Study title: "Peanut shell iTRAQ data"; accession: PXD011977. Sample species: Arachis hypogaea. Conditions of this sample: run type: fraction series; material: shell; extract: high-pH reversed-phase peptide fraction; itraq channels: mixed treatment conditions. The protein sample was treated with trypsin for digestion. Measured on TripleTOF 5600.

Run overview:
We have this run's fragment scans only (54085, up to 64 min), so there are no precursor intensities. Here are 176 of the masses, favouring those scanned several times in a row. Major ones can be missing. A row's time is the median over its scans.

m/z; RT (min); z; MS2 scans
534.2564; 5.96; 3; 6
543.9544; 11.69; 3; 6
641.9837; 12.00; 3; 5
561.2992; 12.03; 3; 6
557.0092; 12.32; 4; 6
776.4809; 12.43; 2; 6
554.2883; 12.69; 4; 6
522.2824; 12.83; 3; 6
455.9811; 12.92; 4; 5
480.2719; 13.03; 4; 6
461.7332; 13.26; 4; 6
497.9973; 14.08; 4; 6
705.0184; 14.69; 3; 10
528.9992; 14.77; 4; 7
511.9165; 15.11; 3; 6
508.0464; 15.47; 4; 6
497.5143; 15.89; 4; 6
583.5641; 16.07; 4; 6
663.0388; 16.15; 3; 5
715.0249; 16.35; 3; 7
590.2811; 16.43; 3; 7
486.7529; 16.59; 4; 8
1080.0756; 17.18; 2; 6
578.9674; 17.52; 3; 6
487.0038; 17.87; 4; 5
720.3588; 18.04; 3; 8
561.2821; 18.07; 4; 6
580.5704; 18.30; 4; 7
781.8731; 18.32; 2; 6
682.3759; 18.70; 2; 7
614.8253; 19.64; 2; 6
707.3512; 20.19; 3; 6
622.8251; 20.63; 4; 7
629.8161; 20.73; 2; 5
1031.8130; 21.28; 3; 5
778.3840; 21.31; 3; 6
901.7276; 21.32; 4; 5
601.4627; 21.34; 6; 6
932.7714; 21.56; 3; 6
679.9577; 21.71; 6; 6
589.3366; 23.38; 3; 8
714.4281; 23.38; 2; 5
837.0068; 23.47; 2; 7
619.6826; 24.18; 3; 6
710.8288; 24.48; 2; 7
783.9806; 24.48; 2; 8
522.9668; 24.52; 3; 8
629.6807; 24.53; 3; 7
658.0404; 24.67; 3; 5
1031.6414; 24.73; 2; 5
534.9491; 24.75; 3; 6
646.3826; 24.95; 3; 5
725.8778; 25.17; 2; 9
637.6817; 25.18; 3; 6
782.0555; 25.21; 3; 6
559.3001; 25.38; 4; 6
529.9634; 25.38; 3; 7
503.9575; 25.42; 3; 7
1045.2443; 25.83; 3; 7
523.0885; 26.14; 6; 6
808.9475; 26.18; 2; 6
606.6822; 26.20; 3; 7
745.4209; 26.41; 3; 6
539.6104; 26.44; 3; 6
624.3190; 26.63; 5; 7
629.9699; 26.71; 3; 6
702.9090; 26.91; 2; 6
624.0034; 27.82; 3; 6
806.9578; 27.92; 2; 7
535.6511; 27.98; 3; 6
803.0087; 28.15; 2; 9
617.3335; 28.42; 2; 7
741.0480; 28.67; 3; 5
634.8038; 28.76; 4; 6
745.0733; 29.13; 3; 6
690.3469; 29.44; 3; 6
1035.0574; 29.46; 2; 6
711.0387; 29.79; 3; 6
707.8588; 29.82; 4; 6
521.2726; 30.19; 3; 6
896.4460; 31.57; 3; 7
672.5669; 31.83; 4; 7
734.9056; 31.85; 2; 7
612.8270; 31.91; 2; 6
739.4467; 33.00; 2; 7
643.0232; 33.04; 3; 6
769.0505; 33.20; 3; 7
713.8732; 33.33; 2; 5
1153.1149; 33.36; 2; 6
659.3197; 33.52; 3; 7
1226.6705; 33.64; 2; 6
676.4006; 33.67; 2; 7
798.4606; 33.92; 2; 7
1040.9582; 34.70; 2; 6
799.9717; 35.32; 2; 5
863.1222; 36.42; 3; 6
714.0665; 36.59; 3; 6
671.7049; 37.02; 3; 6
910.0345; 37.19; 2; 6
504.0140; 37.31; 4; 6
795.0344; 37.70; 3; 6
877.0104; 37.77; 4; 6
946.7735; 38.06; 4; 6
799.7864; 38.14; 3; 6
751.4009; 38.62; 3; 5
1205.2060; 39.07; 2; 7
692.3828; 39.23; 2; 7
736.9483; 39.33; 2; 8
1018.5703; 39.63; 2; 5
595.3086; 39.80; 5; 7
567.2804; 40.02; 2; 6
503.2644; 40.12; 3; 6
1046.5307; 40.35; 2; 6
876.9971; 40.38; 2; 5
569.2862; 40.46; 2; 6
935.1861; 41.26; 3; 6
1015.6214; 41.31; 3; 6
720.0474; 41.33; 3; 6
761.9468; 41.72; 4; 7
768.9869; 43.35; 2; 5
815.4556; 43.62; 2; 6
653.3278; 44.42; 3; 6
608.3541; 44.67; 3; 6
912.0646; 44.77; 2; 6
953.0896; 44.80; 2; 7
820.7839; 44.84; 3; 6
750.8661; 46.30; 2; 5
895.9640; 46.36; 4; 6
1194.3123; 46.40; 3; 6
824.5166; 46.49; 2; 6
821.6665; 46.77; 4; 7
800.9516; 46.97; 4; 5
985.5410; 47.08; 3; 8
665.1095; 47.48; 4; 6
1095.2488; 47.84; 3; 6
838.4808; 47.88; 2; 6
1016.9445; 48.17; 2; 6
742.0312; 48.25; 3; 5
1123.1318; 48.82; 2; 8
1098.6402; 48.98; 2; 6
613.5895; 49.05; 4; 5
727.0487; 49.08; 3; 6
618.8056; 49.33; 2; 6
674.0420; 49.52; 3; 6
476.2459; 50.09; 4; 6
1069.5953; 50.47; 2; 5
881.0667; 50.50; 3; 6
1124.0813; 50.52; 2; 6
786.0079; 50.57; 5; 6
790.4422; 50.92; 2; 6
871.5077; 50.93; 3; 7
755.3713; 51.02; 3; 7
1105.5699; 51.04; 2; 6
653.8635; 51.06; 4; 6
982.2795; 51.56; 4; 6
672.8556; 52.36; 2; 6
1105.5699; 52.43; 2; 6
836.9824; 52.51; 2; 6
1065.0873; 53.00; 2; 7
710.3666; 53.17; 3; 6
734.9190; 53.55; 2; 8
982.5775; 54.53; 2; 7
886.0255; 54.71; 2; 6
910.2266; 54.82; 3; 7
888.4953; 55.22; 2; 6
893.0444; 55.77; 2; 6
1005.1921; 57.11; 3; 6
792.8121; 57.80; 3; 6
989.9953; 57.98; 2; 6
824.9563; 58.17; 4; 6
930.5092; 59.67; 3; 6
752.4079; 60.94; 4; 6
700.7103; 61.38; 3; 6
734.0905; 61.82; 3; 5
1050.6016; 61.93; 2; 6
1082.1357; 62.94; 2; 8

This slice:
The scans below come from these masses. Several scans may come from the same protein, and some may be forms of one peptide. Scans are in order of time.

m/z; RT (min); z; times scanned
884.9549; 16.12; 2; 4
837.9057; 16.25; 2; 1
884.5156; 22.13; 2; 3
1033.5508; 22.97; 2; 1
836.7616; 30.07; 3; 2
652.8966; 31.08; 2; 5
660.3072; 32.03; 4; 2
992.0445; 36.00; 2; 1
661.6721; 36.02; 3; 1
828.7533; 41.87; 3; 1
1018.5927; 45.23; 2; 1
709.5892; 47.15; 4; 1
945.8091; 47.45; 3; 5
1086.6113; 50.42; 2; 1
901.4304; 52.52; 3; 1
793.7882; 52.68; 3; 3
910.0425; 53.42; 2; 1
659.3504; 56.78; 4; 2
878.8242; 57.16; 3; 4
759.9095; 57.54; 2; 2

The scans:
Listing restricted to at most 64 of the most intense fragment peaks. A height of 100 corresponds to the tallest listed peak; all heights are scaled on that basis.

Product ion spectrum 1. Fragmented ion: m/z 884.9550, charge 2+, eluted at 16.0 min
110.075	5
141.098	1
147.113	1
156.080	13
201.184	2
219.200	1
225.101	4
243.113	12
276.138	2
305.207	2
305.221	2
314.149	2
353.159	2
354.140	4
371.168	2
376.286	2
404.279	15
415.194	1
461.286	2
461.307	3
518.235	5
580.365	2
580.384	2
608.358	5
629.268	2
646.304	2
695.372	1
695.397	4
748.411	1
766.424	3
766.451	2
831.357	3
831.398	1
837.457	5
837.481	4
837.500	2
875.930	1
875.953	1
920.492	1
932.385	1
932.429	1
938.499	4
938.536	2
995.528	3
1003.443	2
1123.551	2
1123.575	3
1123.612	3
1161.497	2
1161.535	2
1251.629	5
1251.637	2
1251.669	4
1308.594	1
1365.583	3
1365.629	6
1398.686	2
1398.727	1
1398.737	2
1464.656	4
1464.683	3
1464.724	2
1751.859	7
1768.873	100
Matches: {"[iTRAQ8plex]-VGFSAATGQQFQSH": "firm"}
Annotated peaks: 243.113 y2+, 371.168 y3+, 518.235 y4+, 646.304 y5+, 932.429 y8+, 1003.443 y9+, 1161.535 y11+, 1308.594 y12+, 1365.629 y13+, 404.279 b1+, 461.307 b2+, 695.397 b4+, 766.451 b5+, 837.481 b6+, 938.536 b7+, 995.528 b8+, 1123.612 b9+, 1251.669 b10+, 1398.727 b11+, 225.101 y2-H2O+, 353.159 y3-H2O+, 354.140 y3-NH3+, 629.268 y5-NH3+, 376.286 a1+, 580.384 a3+, 875.953 parent-H2O++, 314.149 internal GQQ, 415.194 internal TGQQ

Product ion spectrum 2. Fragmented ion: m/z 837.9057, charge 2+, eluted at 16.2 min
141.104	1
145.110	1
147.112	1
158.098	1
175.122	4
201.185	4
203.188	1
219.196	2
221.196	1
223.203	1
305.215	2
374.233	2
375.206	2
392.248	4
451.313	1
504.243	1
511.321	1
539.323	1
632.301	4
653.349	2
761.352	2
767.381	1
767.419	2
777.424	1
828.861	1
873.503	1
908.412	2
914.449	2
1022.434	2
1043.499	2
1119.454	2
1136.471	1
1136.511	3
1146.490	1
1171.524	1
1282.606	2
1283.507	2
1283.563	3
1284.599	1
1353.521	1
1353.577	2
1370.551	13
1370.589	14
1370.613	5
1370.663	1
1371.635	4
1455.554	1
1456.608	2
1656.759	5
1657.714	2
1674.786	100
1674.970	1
Matches: {"[iTRAQ8plex]-SFNNFEQEAER": "firm"}
Annotated peaks: 175.122 y1+, 375.206 y3+, 504.243 y4+, 632.301 y5+, 761.352 y6+, 908.412 y7+, 1022.434 y8+, 1136.511 y9+, 1283.563 y10+, 392.248 b1+, 539.323 b2+, 653.349 b3+, 1043.499 b6+, 1371.635 b9+, 1119.454 y9-NH3+, 1282.606 b8-H2O+, 511.321 a2+, 305.215 tag ion

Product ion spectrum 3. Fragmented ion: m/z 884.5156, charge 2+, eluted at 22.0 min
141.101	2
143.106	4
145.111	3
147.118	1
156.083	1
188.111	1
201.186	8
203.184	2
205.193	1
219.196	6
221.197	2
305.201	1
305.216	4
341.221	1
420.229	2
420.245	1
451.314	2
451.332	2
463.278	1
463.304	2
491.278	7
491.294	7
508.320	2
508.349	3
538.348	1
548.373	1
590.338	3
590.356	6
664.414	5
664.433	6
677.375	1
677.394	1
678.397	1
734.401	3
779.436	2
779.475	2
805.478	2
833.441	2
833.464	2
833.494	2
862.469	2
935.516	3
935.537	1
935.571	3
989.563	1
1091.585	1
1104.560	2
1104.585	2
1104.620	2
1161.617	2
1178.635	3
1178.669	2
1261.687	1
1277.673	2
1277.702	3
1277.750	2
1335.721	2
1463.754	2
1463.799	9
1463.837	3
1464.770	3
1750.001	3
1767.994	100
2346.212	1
Matches: {"[iTRAQ8plex]-WVSGVGVDGVGK[iTRAQ8plex]": "firm"}
Annotated peaks: 451.314 y1+, 508.349 y2+, 664.433 y4+, 935.537 y7+, 1178.669 y10+, 1277.750 y11+, 491.294 b1+, 590.356 b2+, 677.394 b3+, 734.401 b4+, 833.494 b5+, 989.563 b7+, 1104.585 b8+, 1161.617 b9+, 463.304 a1+

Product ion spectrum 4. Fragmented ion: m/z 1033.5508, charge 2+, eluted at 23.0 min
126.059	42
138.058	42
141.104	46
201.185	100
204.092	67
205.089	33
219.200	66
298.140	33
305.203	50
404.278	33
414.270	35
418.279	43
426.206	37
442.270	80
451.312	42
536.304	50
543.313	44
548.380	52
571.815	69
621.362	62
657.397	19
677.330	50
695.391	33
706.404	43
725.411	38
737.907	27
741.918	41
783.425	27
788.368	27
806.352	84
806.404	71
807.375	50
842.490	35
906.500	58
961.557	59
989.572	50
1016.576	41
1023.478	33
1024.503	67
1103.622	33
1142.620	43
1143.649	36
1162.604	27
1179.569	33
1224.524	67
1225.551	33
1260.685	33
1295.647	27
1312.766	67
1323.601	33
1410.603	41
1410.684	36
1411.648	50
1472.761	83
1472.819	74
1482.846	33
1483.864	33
Matches: {"[iTRAQ8plex]-HTISVFVGDESGMINR": "good"}
Annotated peaks: 677.330 y6+, 1410.684 y13+, 442.270 b1+, 543.313 b2+, 842.490 b5+, 989.572 b6+, 1260.685 b9+, 788.368 y7-H2O+, 725.411 b4-H2O+, 414.270 a1+

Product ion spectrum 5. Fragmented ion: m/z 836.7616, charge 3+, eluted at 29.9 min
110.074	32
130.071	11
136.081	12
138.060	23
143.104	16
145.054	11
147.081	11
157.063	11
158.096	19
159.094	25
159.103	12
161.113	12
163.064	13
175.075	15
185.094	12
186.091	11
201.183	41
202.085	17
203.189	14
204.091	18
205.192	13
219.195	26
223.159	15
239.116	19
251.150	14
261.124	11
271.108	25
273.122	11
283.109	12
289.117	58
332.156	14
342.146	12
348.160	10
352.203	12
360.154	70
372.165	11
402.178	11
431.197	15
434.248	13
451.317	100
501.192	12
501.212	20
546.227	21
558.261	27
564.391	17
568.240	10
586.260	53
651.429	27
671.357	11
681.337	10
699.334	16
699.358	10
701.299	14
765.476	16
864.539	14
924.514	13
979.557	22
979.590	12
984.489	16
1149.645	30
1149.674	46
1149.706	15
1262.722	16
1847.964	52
Matches: {"SSNAWDPSYTHIGIDVNSIK[iTRAQ8plex]": "firm"}
Annotated peaks: 451.317 y1+, 564.391 y2+, 651.429 y3+, 765.476 y4+, 864.539 y5+, 979.557 y6+, 1149.674 y8+, 924.514 y14++, 175.075 b2+, 289.117 b3+, 360.154 b4+, 546.227 b5+, 157.063 b2-H2O+, 271.108 b3-H2O+, 342.146 b4-H2O+, 261.124 a3+, 332.156 a4+, 372.165 internal NAW, 402.178 internal YTH, 586.260 internal PSYTH, 159.094 immonium W

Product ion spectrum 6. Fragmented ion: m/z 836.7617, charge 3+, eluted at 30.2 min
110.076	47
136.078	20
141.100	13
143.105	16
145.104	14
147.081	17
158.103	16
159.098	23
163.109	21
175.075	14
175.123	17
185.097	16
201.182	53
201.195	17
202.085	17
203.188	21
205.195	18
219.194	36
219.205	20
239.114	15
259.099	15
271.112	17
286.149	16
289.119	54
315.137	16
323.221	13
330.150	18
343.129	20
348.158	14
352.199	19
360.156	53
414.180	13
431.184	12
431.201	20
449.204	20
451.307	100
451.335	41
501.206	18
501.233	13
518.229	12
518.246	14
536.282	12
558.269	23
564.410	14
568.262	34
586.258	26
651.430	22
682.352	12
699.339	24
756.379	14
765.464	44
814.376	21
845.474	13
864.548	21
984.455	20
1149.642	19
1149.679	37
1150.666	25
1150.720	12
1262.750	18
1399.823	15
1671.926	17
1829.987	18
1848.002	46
Same precursor as scan 5 and at about the same time. The peaks in common include that scan's b3+, b4+, y3+, y4+, y5+ and y8+.
Matches: {"SSNAWDPSYTHIGIDVNSIK[iTRAQ8plex]": "firm"}
Annotated peaks: 564.410 y2+, 651.430 y3+, 765.464 y4+, 864.548 y5+, 1149.679 y8+, 1262.750 y9+, 1399.823 y10+, 1848.002 y14+, 289.119 b3+, 360.156 b4+, 1829.987 y14-H2O+, 343.129 b4-NH3+, 348.158 internal PSY, 352.199 internal THI, 449.204 internal PSYT, 136.078 immonium Y

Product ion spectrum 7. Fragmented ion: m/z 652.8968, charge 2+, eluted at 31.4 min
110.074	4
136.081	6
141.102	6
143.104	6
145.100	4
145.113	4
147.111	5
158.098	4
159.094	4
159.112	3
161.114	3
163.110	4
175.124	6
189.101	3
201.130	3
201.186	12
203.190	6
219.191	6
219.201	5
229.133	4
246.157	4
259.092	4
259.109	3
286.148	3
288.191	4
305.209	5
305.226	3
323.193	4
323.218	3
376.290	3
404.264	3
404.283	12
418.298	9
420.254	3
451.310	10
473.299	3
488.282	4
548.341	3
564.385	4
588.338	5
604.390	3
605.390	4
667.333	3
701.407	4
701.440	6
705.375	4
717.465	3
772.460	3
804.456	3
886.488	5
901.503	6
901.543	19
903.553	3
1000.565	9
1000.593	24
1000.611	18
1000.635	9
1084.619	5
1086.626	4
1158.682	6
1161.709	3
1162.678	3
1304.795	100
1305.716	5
Matches: {"[iTRAQ8plex]-VSILAGTLAR": "good"}
Annotated peaks: 246.157 y2+, 588.338 y6+, 701.440 y7+, 901.543 y9+, 404.283 b1+, 604.390 b3+, 229.133 y2-NH3+, 473.299 b2-H2O+, 376.290 a1+

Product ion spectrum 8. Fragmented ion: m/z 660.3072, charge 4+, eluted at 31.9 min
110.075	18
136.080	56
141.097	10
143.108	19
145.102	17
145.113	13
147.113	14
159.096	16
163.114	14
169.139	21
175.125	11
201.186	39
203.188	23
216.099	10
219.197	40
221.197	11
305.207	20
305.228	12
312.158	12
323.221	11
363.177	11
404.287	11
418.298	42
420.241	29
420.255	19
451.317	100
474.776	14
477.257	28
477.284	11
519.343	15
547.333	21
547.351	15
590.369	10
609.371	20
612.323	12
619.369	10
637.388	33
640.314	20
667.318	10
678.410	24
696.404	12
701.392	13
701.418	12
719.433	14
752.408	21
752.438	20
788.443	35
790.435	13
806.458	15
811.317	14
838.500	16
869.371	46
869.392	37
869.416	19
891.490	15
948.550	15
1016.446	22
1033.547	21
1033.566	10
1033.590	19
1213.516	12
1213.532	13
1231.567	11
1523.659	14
Matches: {"[iTRAQ8plex]-DGYNDFNTFYMQAASGTK[iTRAQ8plex]": "good"}
Annotated peaks: 451.317 y1+, 838.500 y6+, 420.241 b1+, 477.257 b2+, 640.314 b3+, 869.392 b5+, 1016.446 b6+, 1231.567 b8+, 678.410 y4-H2O+, 948.550 y7-H2O+, 474.776 y7-H2O++, 1213.532 b8-H2O+, 1523.659 b10-H2O+, 612.323 a3+, 216.099 internal ASG

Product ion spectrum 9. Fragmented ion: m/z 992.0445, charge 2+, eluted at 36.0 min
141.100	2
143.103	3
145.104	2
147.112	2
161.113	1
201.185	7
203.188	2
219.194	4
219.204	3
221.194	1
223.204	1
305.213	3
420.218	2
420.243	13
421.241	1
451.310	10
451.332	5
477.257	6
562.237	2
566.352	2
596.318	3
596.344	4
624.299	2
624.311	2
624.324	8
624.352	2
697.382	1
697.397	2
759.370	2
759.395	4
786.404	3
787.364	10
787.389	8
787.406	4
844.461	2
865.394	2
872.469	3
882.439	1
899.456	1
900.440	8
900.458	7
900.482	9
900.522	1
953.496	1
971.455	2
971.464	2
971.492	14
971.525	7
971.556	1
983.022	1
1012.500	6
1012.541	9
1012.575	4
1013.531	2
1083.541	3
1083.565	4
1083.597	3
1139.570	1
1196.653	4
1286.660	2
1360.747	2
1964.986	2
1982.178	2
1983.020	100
Matches: {"[iTRAQ8plex]-DGFYIAPAFMDK[iTRAQ8plex]": "firm"}
Annotated peaks: 451.310 y1+, 566.352 y2+, 697.382 y3+, 844.461 y4+, 1012.541 y6+, 1083.565 y7+, 1196.653 y8+, 420.243 b1+, 477.257 b2+, 624.324 b3+, 787.389 b4+, 900.482 b5+, 971.525 b6+, 1286.660 b9+, 953.496 b6-H2O+, 596.344 a3+, 759.395 a4+, 983.022 parent-H2O++, 305.213 tag ion

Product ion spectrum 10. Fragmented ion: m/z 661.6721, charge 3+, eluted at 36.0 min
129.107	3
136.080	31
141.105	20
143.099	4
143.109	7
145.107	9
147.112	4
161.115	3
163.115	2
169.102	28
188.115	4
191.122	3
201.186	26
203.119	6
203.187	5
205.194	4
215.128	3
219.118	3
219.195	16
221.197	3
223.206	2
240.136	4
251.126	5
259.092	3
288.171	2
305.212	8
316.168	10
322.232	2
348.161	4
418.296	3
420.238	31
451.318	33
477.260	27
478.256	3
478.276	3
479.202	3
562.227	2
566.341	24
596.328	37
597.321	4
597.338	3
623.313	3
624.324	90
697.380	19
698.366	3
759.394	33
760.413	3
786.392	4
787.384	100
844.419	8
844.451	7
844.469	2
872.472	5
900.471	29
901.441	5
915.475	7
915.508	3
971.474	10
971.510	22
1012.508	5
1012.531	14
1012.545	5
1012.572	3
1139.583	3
The same neutral mass as scan 9, at another charge and at about the same time. The peaks in common include scan 9's b4+, b5+, b6+, y1+, y2+, y3+, y4+ and y6+.
Matches: {"[iTRAQ8plex]-DGFYIAPAFMDK[iTRAQ8plex]": "firm"}
Annotated peaks: 451.318 y1+, 566.341 y2+, 697.380 y3+, 844.451 y4+, 915.475 y5+, 1012.545 y6+, 420.238 b1+, 477.260 b2+, 624.324 b3+, 787.384 b4+, 900.471 b5+, 971.510 b6+, 1139.583 b8+, 596.328 a3+, 759.394 a4+, 872.472 a5+, 562.227 internal PAFMD, 305.212 tag ion

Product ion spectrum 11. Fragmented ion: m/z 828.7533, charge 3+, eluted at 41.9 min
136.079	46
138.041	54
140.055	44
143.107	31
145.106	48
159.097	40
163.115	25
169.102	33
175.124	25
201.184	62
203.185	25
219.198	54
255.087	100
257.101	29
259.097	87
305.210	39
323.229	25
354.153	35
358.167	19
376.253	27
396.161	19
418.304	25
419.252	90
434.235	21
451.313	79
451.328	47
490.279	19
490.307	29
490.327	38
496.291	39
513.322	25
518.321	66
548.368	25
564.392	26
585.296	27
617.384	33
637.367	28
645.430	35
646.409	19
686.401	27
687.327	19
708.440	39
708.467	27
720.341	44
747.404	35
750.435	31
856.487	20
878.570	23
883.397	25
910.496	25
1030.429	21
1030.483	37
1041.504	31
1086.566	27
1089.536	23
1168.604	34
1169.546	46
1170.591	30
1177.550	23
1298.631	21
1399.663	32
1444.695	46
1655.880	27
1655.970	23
Matches: {"[iTRAQ8plex]-GAGDDYFFGSGDLGLGSIK[iTRAQ8plex]": "good"}
Annotated peaks: 451.313 y1+, 564.392 y2+, 708.467 y4+, 878.570 y6+, 720.341 b5+, 883.397 b6+, 1030.483 b7+, 1177.550 b8+, 305.210 tag ion

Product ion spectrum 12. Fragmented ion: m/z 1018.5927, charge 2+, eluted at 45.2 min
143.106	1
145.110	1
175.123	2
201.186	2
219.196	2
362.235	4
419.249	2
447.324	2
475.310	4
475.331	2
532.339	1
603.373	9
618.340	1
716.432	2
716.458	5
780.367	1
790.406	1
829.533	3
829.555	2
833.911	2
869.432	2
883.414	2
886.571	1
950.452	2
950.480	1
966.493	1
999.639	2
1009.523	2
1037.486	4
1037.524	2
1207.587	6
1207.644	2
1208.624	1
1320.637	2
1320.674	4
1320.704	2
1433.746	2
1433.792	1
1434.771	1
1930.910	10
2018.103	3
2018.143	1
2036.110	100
Matches: {"[iTRAQ8plex]-GLQILGLSGLGSGAGFER": "firm"}
Annotated peaks: 780.367 y8+, 950.480 y10+, 1037.486 y11+, 1207.587 y13+, 1320.704 y14+, 1433.792 y15+, 362.235 b1+, 475.310 b2+, 603.373 b3+, 716.458 b4+, 829.555 b5+, 886.571 b6+, 999.639 b7+, 447.324 a2+

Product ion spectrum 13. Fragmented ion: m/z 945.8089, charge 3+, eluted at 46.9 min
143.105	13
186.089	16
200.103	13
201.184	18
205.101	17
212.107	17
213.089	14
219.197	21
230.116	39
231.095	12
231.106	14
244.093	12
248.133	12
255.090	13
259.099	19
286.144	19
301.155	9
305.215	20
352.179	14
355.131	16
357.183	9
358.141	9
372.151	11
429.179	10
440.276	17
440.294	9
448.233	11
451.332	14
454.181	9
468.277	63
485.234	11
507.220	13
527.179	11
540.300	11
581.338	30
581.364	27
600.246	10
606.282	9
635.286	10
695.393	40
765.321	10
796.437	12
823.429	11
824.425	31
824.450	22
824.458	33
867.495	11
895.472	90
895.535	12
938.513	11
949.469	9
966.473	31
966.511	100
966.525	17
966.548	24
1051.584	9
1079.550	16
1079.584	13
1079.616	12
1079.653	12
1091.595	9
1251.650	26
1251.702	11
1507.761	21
Matches: {"[iTRAQ8plex]-YLNEAALGDANADAINSGTFFGAQT": "good"}
Annotated peaks: 468.277 b1+, 581.364 b2+, 695.393 b3+, 824.450 b4+, 895.472 b5+, 966.525 b6+, 1079.616 b7+, 1251.650 b9+, 1507.761 b12+, 230.116 y2-H2O+, 231.095 y2-NH3+, 301.155 y3-H2O+, 440.276 a1+, 867.495 a5+, 244.093 internal GDA, 372.151 internal DANA, 305.215 tag ion

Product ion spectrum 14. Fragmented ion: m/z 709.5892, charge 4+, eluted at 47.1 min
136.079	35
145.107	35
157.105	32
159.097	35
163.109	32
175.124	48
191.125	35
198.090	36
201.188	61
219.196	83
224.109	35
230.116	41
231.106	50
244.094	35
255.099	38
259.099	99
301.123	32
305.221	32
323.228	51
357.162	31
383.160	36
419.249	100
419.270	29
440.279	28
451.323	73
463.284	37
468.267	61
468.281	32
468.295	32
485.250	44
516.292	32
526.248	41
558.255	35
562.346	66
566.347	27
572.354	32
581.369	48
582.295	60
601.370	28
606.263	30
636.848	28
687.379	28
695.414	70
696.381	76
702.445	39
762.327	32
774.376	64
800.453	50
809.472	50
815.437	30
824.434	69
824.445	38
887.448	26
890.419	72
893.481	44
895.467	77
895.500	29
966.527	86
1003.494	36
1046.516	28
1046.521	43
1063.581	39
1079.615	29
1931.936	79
The same neutral mass as scan 13, in a different charge state and at about the same time. The peaks in common include scan 13's b1+, b2+, b4+, b5+, b6+ and b7+.
Matches: {"[iTRAQ8plex]-YLNEAALGDANADAINSGTFFGAQT": "good"}
Annotated peaks: 468.281 b1+, 581.369 b2+, 695.414 b3+, 824.445 b4+, 895.467 b5+, 966.527 b6+, 1079.615 b7+, 230.116 y2-H2O+, 440.279 a1+, 136.079 immonium Y

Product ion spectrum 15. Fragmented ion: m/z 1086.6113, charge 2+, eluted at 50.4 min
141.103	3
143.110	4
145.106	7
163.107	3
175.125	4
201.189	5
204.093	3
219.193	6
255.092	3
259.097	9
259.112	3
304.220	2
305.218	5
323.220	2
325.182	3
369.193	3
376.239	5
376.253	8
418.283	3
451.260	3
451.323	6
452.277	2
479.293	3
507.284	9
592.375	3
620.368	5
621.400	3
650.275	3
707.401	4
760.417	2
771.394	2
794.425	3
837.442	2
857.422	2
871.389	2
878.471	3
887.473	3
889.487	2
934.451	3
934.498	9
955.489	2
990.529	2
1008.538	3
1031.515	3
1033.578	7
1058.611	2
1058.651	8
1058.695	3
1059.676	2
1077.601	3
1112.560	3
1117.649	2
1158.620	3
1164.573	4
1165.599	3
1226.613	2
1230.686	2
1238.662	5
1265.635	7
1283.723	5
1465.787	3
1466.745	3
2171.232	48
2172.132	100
Matches: {"[iTRAQ8plex]-AMISSLTMVPTIGDIYR": "firm"}
Annotated peaks: 451.260 y3+, 837.442 y7+, 934.498 y8+, 1033.578 y9+, 1265.635 y11+, 1465.787 y13+, 376.253 b1+, 507.284 b2+, 620.368 b3+, 707.401 b4+, 794.425 b5+, 1238.662 b9+, 889.487 b6-H2O+, 479.293 a2+, 592.375 a3+, 1077.601 parent-H2O++

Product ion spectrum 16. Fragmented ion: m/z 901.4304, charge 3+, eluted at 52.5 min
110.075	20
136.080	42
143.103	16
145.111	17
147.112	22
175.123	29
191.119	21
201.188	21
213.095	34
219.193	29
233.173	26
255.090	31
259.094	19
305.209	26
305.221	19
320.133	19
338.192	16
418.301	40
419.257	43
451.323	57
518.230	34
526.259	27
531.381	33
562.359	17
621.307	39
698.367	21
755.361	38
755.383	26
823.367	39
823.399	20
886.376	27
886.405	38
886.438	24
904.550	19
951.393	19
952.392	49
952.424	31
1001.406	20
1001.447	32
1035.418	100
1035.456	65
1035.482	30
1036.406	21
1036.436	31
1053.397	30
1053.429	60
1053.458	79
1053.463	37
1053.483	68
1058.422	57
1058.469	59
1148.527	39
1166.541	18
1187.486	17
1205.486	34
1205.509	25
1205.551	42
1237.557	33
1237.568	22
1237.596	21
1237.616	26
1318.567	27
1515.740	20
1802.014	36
Matches: {"[iTRAQ8plex]-NSDSDETIAFLFGDMGTATSYR": "firm"}
Annotated peaks: 526.259 y4+, 755.361 y7+, 886.405 y8+, 1001.447 y9+, 1058.469 y10+, 1205.509 y11+, 419.257 b1+, 621.307 b3+, 823.367 b5+, 952.424 b6+, 1053.463 b7+, 1166.541 b8+, 1237.596 b9+, 1035.456 b7-H2O+, 1036.436 b7-NH3+, 1148.527 b8-H2O+, 305.209 tag ion

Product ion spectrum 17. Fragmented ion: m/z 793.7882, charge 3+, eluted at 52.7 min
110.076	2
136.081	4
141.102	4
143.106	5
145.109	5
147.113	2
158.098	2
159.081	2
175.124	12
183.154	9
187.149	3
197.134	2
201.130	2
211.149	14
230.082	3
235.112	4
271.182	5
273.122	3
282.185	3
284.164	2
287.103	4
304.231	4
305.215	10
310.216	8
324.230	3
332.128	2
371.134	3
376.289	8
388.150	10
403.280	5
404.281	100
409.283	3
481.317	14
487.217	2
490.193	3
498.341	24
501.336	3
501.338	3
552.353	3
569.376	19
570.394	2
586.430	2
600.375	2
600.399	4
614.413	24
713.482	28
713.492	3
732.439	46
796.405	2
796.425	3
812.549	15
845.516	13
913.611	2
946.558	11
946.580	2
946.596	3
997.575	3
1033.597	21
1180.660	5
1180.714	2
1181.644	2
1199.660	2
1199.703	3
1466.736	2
Matches: {"[iTRAQ8plex]-VPIVVTGNDFSTLYAPLIR": "tentative", "[iTRAQ8plex]-VPVIVTGNDFSTLYAPLIR": "tentative"}
Annotated peaks, taking the likeliest candidate: 498.341 y4+, 569.376 y5+, 732.439 y6+, 845.516 y7+, 946.580 y8+, 1033.597 y9+, 1180.660 y10+, 1466.736 y13+, 404.281 b1+, 501.336 b2+, 614.413 b3+, 713.482 b4+, 812.549 b5+, 913.611 b6+, 1199.703 b9+, 271.182 y2-NH3+, 481.317 y4-NH3+, 552.353 y5-NH3+, 376.289 a1+, 586.430 a3+, 324.230 internal PLI, 409.283 internal PIVV, 305.215 tag ion

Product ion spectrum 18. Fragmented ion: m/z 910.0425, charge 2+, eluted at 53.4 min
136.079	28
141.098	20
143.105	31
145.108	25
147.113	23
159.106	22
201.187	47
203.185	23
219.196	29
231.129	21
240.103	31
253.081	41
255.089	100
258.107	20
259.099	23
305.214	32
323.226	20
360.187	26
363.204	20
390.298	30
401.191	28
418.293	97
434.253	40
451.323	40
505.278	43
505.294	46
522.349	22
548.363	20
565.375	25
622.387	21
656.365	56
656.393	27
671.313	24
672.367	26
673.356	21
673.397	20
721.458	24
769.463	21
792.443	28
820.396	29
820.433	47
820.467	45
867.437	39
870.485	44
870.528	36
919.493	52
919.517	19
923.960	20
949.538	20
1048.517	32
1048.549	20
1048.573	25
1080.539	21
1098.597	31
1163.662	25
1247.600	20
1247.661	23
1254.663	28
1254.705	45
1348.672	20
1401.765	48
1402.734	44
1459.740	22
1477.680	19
Matches: {"[iTRAQ8plex]-LFGVLDTLPPVSTR": "firm"}
Annotated peaks: 363.204 y3+, 656.365 y6+, 769.463 y7+, 1098.597 y10+, 1254.705 y12+, 1401.765 y13+, 418.293 b1+, 565.375 b2+, 622.387 b3+, 721.458 b4+, 390.298 a1+, 305.214 tag ion

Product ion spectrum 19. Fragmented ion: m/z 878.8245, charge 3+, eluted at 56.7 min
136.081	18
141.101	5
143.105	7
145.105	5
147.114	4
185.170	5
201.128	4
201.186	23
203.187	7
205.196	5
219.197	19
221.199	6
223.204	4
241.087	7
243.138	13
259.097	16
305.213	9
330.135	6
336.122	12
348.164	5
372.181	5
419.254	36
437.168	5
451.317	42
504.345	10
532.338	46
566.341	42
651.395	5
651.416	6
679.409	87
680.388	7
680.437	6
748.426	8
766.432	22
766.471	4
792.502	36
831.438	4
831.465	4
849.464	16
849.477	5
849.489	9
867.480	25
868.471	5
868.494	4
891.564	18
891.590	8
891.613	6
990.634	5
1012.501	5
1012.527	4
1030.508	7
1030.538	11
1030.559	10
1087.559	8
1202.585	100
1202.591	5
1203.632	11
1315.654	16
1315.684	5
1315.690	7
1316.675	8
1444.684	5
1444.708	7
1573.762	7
Matches: {"[iTRAQ8plex]-NLFSTYGDLEEAVVILDK[iTRAQ8plex]": "firm"}
Annotated peaks: 451.317 y1+, 566.341 y2+, 792.502 y4+, 891.590 y5+, 990.634 y6+, 419.254 b1+, 532.338 b2+, 679.409 b3+, 766.432 b4+, 867.480 b5+, 1030.559 b6+, 1087.559 b7+, 1202.591 b8+, 1315.684 b9+, 1444.708 b10+, 1573.762 b11+, 651.395 y9-H2O++, 748.426 b4-H2O+, 849.477 b5-H2O+, 1012.527 b6-H2O+, 504.345 a2+, 651.416 a3+, 305.213 tag ion

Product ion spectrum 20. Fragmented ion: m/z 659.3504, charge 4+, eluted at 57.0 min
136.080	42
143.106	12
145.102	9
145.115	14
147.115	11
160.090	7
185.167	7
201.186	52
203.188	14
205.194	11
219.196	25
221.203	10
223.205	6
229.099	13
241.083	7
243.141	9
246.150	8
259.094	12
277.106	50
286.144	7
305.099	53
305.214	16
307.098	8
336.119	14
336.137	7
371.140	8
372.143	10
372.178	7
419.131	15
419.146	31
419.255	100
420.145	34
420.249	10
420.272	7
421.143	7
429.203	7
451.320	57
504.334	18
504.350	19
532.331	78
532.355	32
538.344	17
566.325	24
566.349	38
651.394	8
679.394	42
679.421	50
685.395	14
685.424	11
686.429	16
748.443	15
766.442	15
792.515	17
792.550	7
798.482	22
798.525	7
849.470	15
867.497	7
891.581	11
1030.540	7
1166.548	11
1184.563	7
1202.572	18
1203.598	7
Same neutral mass as scan 19, at another charge and at about the same time. Recurring here: scan 19's b3+, b4+, b5+, b6+, y1+, y2+, y4+ and y5+.
Matches: {"[iTRAQ8plex]-NLFSTYGDLEEAVVILDK[iTRAQ8plex]": "firm"}
Annotated peaks: 451.320 y1+, 566.349 y2+, 792.515 y4+, 891.581 y5+, 419.255 b1+, 532.331 b2+, 679.421 b3+, 766.442 b4+, 867.497 b5+, 1030.540 b6+, 651.394 y9-H2O++, 748.443 b4-H2O+, 849.470 b5-H2O+, 504.350 a2+, 336.119 internal YGD, 372.178 internal LEE, 305.214 tag ion

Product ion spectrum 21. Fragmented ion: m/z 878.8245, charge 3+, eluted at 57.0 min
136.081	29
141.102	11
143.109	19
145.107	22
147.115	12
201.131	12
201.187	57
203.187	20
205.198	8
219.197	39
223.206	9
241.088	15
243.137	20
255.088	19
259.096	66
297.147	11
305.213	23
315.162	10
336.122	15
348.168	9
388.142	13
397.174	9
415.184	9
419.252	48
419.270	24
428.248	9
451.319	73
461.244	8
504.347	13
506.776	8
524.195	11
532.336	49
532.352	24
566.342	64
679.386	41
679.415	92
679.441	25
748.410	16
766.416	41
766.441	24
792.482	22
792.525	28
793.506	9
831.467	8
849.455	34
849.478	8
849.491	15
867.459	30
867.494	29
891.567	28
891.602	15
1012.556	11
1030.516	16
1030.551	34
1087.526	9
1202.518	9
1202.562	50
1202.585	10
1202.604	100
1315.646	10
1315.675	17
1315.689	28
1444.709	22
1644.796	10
Same precursor as scan 19 and at about the same time. The peaks in common include scan 19's b4+, b5+, b6+, b8+, b9+, b10+, y1+ and y2+.
Matches: {"[iTRAQ8plex]-NLFSTYGDLEEAVVILDK[iTRAQ8plex]": "firm"}
Annotated peaks: 451.319 y1+, 566.342 y2+, 679.441 y3+, 792.525 y4+, 891.567 y5+, 419.252 b1+, 532.336 b2+, 679.415 b3+, 766.441 b4+, 867.494 b5+, 1030.551 b6+, 1202.604 b8+, 1315.689 b9+, 1444.709 b10+, 1644.796 b12+, 849.478 b5-H2O+, 1012.556 b6-H2O+, 504.347 a2+, 336.122 internal YGD, 415.184 internal GDLE, 305.213 tag ion

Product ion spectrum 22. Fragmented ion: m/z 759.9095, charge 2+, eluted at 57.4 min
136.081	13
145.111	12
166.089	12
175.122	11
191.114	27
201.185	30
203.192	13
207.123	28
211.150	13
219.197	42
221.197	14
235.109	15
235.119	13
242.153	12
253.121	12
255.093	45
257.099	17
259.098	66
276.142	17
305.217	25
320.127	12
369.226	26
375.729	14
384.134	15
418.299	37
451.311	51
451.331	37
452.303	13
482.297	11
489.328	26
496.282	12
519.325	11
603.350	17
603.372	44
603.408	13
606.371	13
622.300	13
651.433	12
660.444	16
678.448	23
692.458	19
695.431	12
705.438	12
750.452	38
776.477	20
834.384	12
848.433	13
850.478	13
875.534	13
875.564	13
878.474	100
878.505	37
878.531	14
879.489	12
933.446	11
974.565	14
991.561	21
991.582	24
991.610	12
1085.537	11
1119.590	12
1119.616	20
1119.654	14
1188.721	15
Matches: {"[iTRAQ8plex]-LANFQIQFSF": "firm"}
Annotated peaks: 166.089 y1+, 253.121 y2+, 418.299 b1+, 489.328 b2+, 603.372 b3+, 750.452 b4+, 878.505 b5+, 991.582 b6+, 1119.654 b7+, 235.109 y2-H2O+, 974.565 b6-NH3+

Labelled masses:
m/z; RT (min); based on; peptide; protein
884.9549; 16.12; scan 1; [iTRAQ8plex]-VGFSAATGQQFQSH; Lectin (A0A444XSL0)
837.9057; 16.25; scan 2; [iTRAQ8plex]-SFNNFEQEAER; Lectin (A0A444XSL0)
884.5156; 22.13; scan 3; [iTRAQ8plex]-WVSGVGVDGVGK[iTRAQ8plex]; Ribulose bisphosphate carboxylase/oxygenase activase, chloroplastic (A0A444YCV9)
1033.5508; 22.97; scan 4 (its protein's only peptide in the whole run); [iTRAQ8plex]-HTISVFVGDESGMINR; ACT domain-containing protein (A0A445DN93) (rests on one peptide)
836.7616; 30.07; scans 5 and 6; SSNAWDPSYTHIGIDVNSIK[iTRAQ8plex]; Lectin (A0A444XSL0)
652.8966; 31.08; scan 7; [iTRAQ8plex]-VSILAGTLAR; Pro-apoptotic serine protease NMA111 (A0A445DQH7)
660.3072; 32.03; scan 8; [iTRAQ8plex]-DGYNDFNTFYMQAASGTK[iTRAQ8plex]; Pro-apoptotic serine protease NMA111 (A0A445DQH7)
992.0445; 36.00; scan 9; [iTRAQ8plex]-DGFYIAPAFMDK[iTRAQ8plex]; Ribulose bisphosphate carboxylase/oxygenase activase, chloroplastic (A0A444YCV9)
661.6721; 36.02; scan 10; [iTRAQ8plex]-DGFYIAPAFMDK[iTRAQ8plex]; Ribulose bisphosphate carboxylase/oxygenase activase, chloroplastic (A0A444YCV9)
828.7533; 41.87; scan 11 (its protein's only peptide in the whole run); [iTRAQ8plex]-GAGDDYFFGSGDLGLGSIK[iTRAQ8plex]; Uncharacterized protein (A0A444YG39) (rests on one peptide)
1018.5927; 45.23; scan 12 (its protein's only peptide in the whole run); [iTRAQ8plex]-GLQILGLSGLGSGAGFER; AB hydrolase-1 domain-containing protein (A0A444ZMU5) (rests on one peptide)
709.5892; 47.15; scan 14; [iTRAQ8plex]-YLNEAALGDANADAINSGTFFGAQT; a variant or close relative of Ribulose bisphosphate carboxylase/oxygenase activase, chloroplastic (A0A444YCV9)
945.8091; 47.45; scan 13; [iTRAQ8plex]-YLNEAALGDANADAINSGTFFGAQT; a variant or close relative of Ribulose bisphosphate carboxylase/oxygenase activase, chloroplastic (A0A444YCV9)
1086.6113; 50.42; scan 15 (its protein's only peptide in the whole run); [iTRAQ8plex]-AMISSLTMVPTIGDIYR; polyribonucleotide nucleotidyltransferase (A0A445CS80) (rests on one peptide)
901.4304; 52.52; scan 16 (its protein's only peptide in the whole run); [iTRAQ8plex]-NSDSDETIAFLFGDMGTATSYR; Purple acid phosphatase (A0A444ZUB4) (rests on one peptide)
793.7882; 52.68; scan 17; [iTRAQ8plex]-VPIVVTGNDFSTLYAPLIR (uncertain); Ribulose bisphosphate carboxylase/oxygenase activase, chloroplastic (A0A444YCV9), if the peptide is right
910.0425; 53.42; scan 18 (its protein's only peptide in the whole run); [iTRAQ8plex]-LFGVLDTLPPVSTR; Bromodomain associated domain-containing protein (A0A444WW10) (rests on one peptide)
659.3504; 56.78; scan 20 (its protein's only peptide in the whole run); [iTRAQ8plex]-NLFSTYGDLEEAVVILDK[iTRAQ8plex]; RRM domain-containing protein (A0A445DYM4) (rests on one peptide)
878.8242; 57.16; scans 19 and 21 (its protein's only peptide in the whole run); [iTRAQ8plex]-NLFSTYGDLEEAVVILDK[iTRAQ8plex]; RRM domain-containing protein (A0A445DYM4) (rests on one peptide)
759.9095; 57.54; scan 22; [iTRAQ8plex]-LANFQIQFSF; Lectin (A0A444XSL0)

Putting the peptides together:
- Scans 1, 2, 5, 6 and 22: 4 peptides of Lectin (Ahy_B09g098987, A0A444XSL0). These scans cover residues 27-37, 83-92, 154-173 and 231-244 of its 274 residues.
- Scans 3, 9, 10, 13 and 14: 3 peptides of Ribulose bisphosphate carboxylase/oxygenase activase, chloroplastic (Ahy_B07g087748, A0A444YCV9) or of its close relatives. Scan 17 may belong here too.
- Scans 7 and 8: 2 peptides of Pro-apoptotic serine protease NMA111 (Ahy_A03g011350, A0A445DQH7). These scans cover residues 171-180 and 191-208 of its 1113 residues.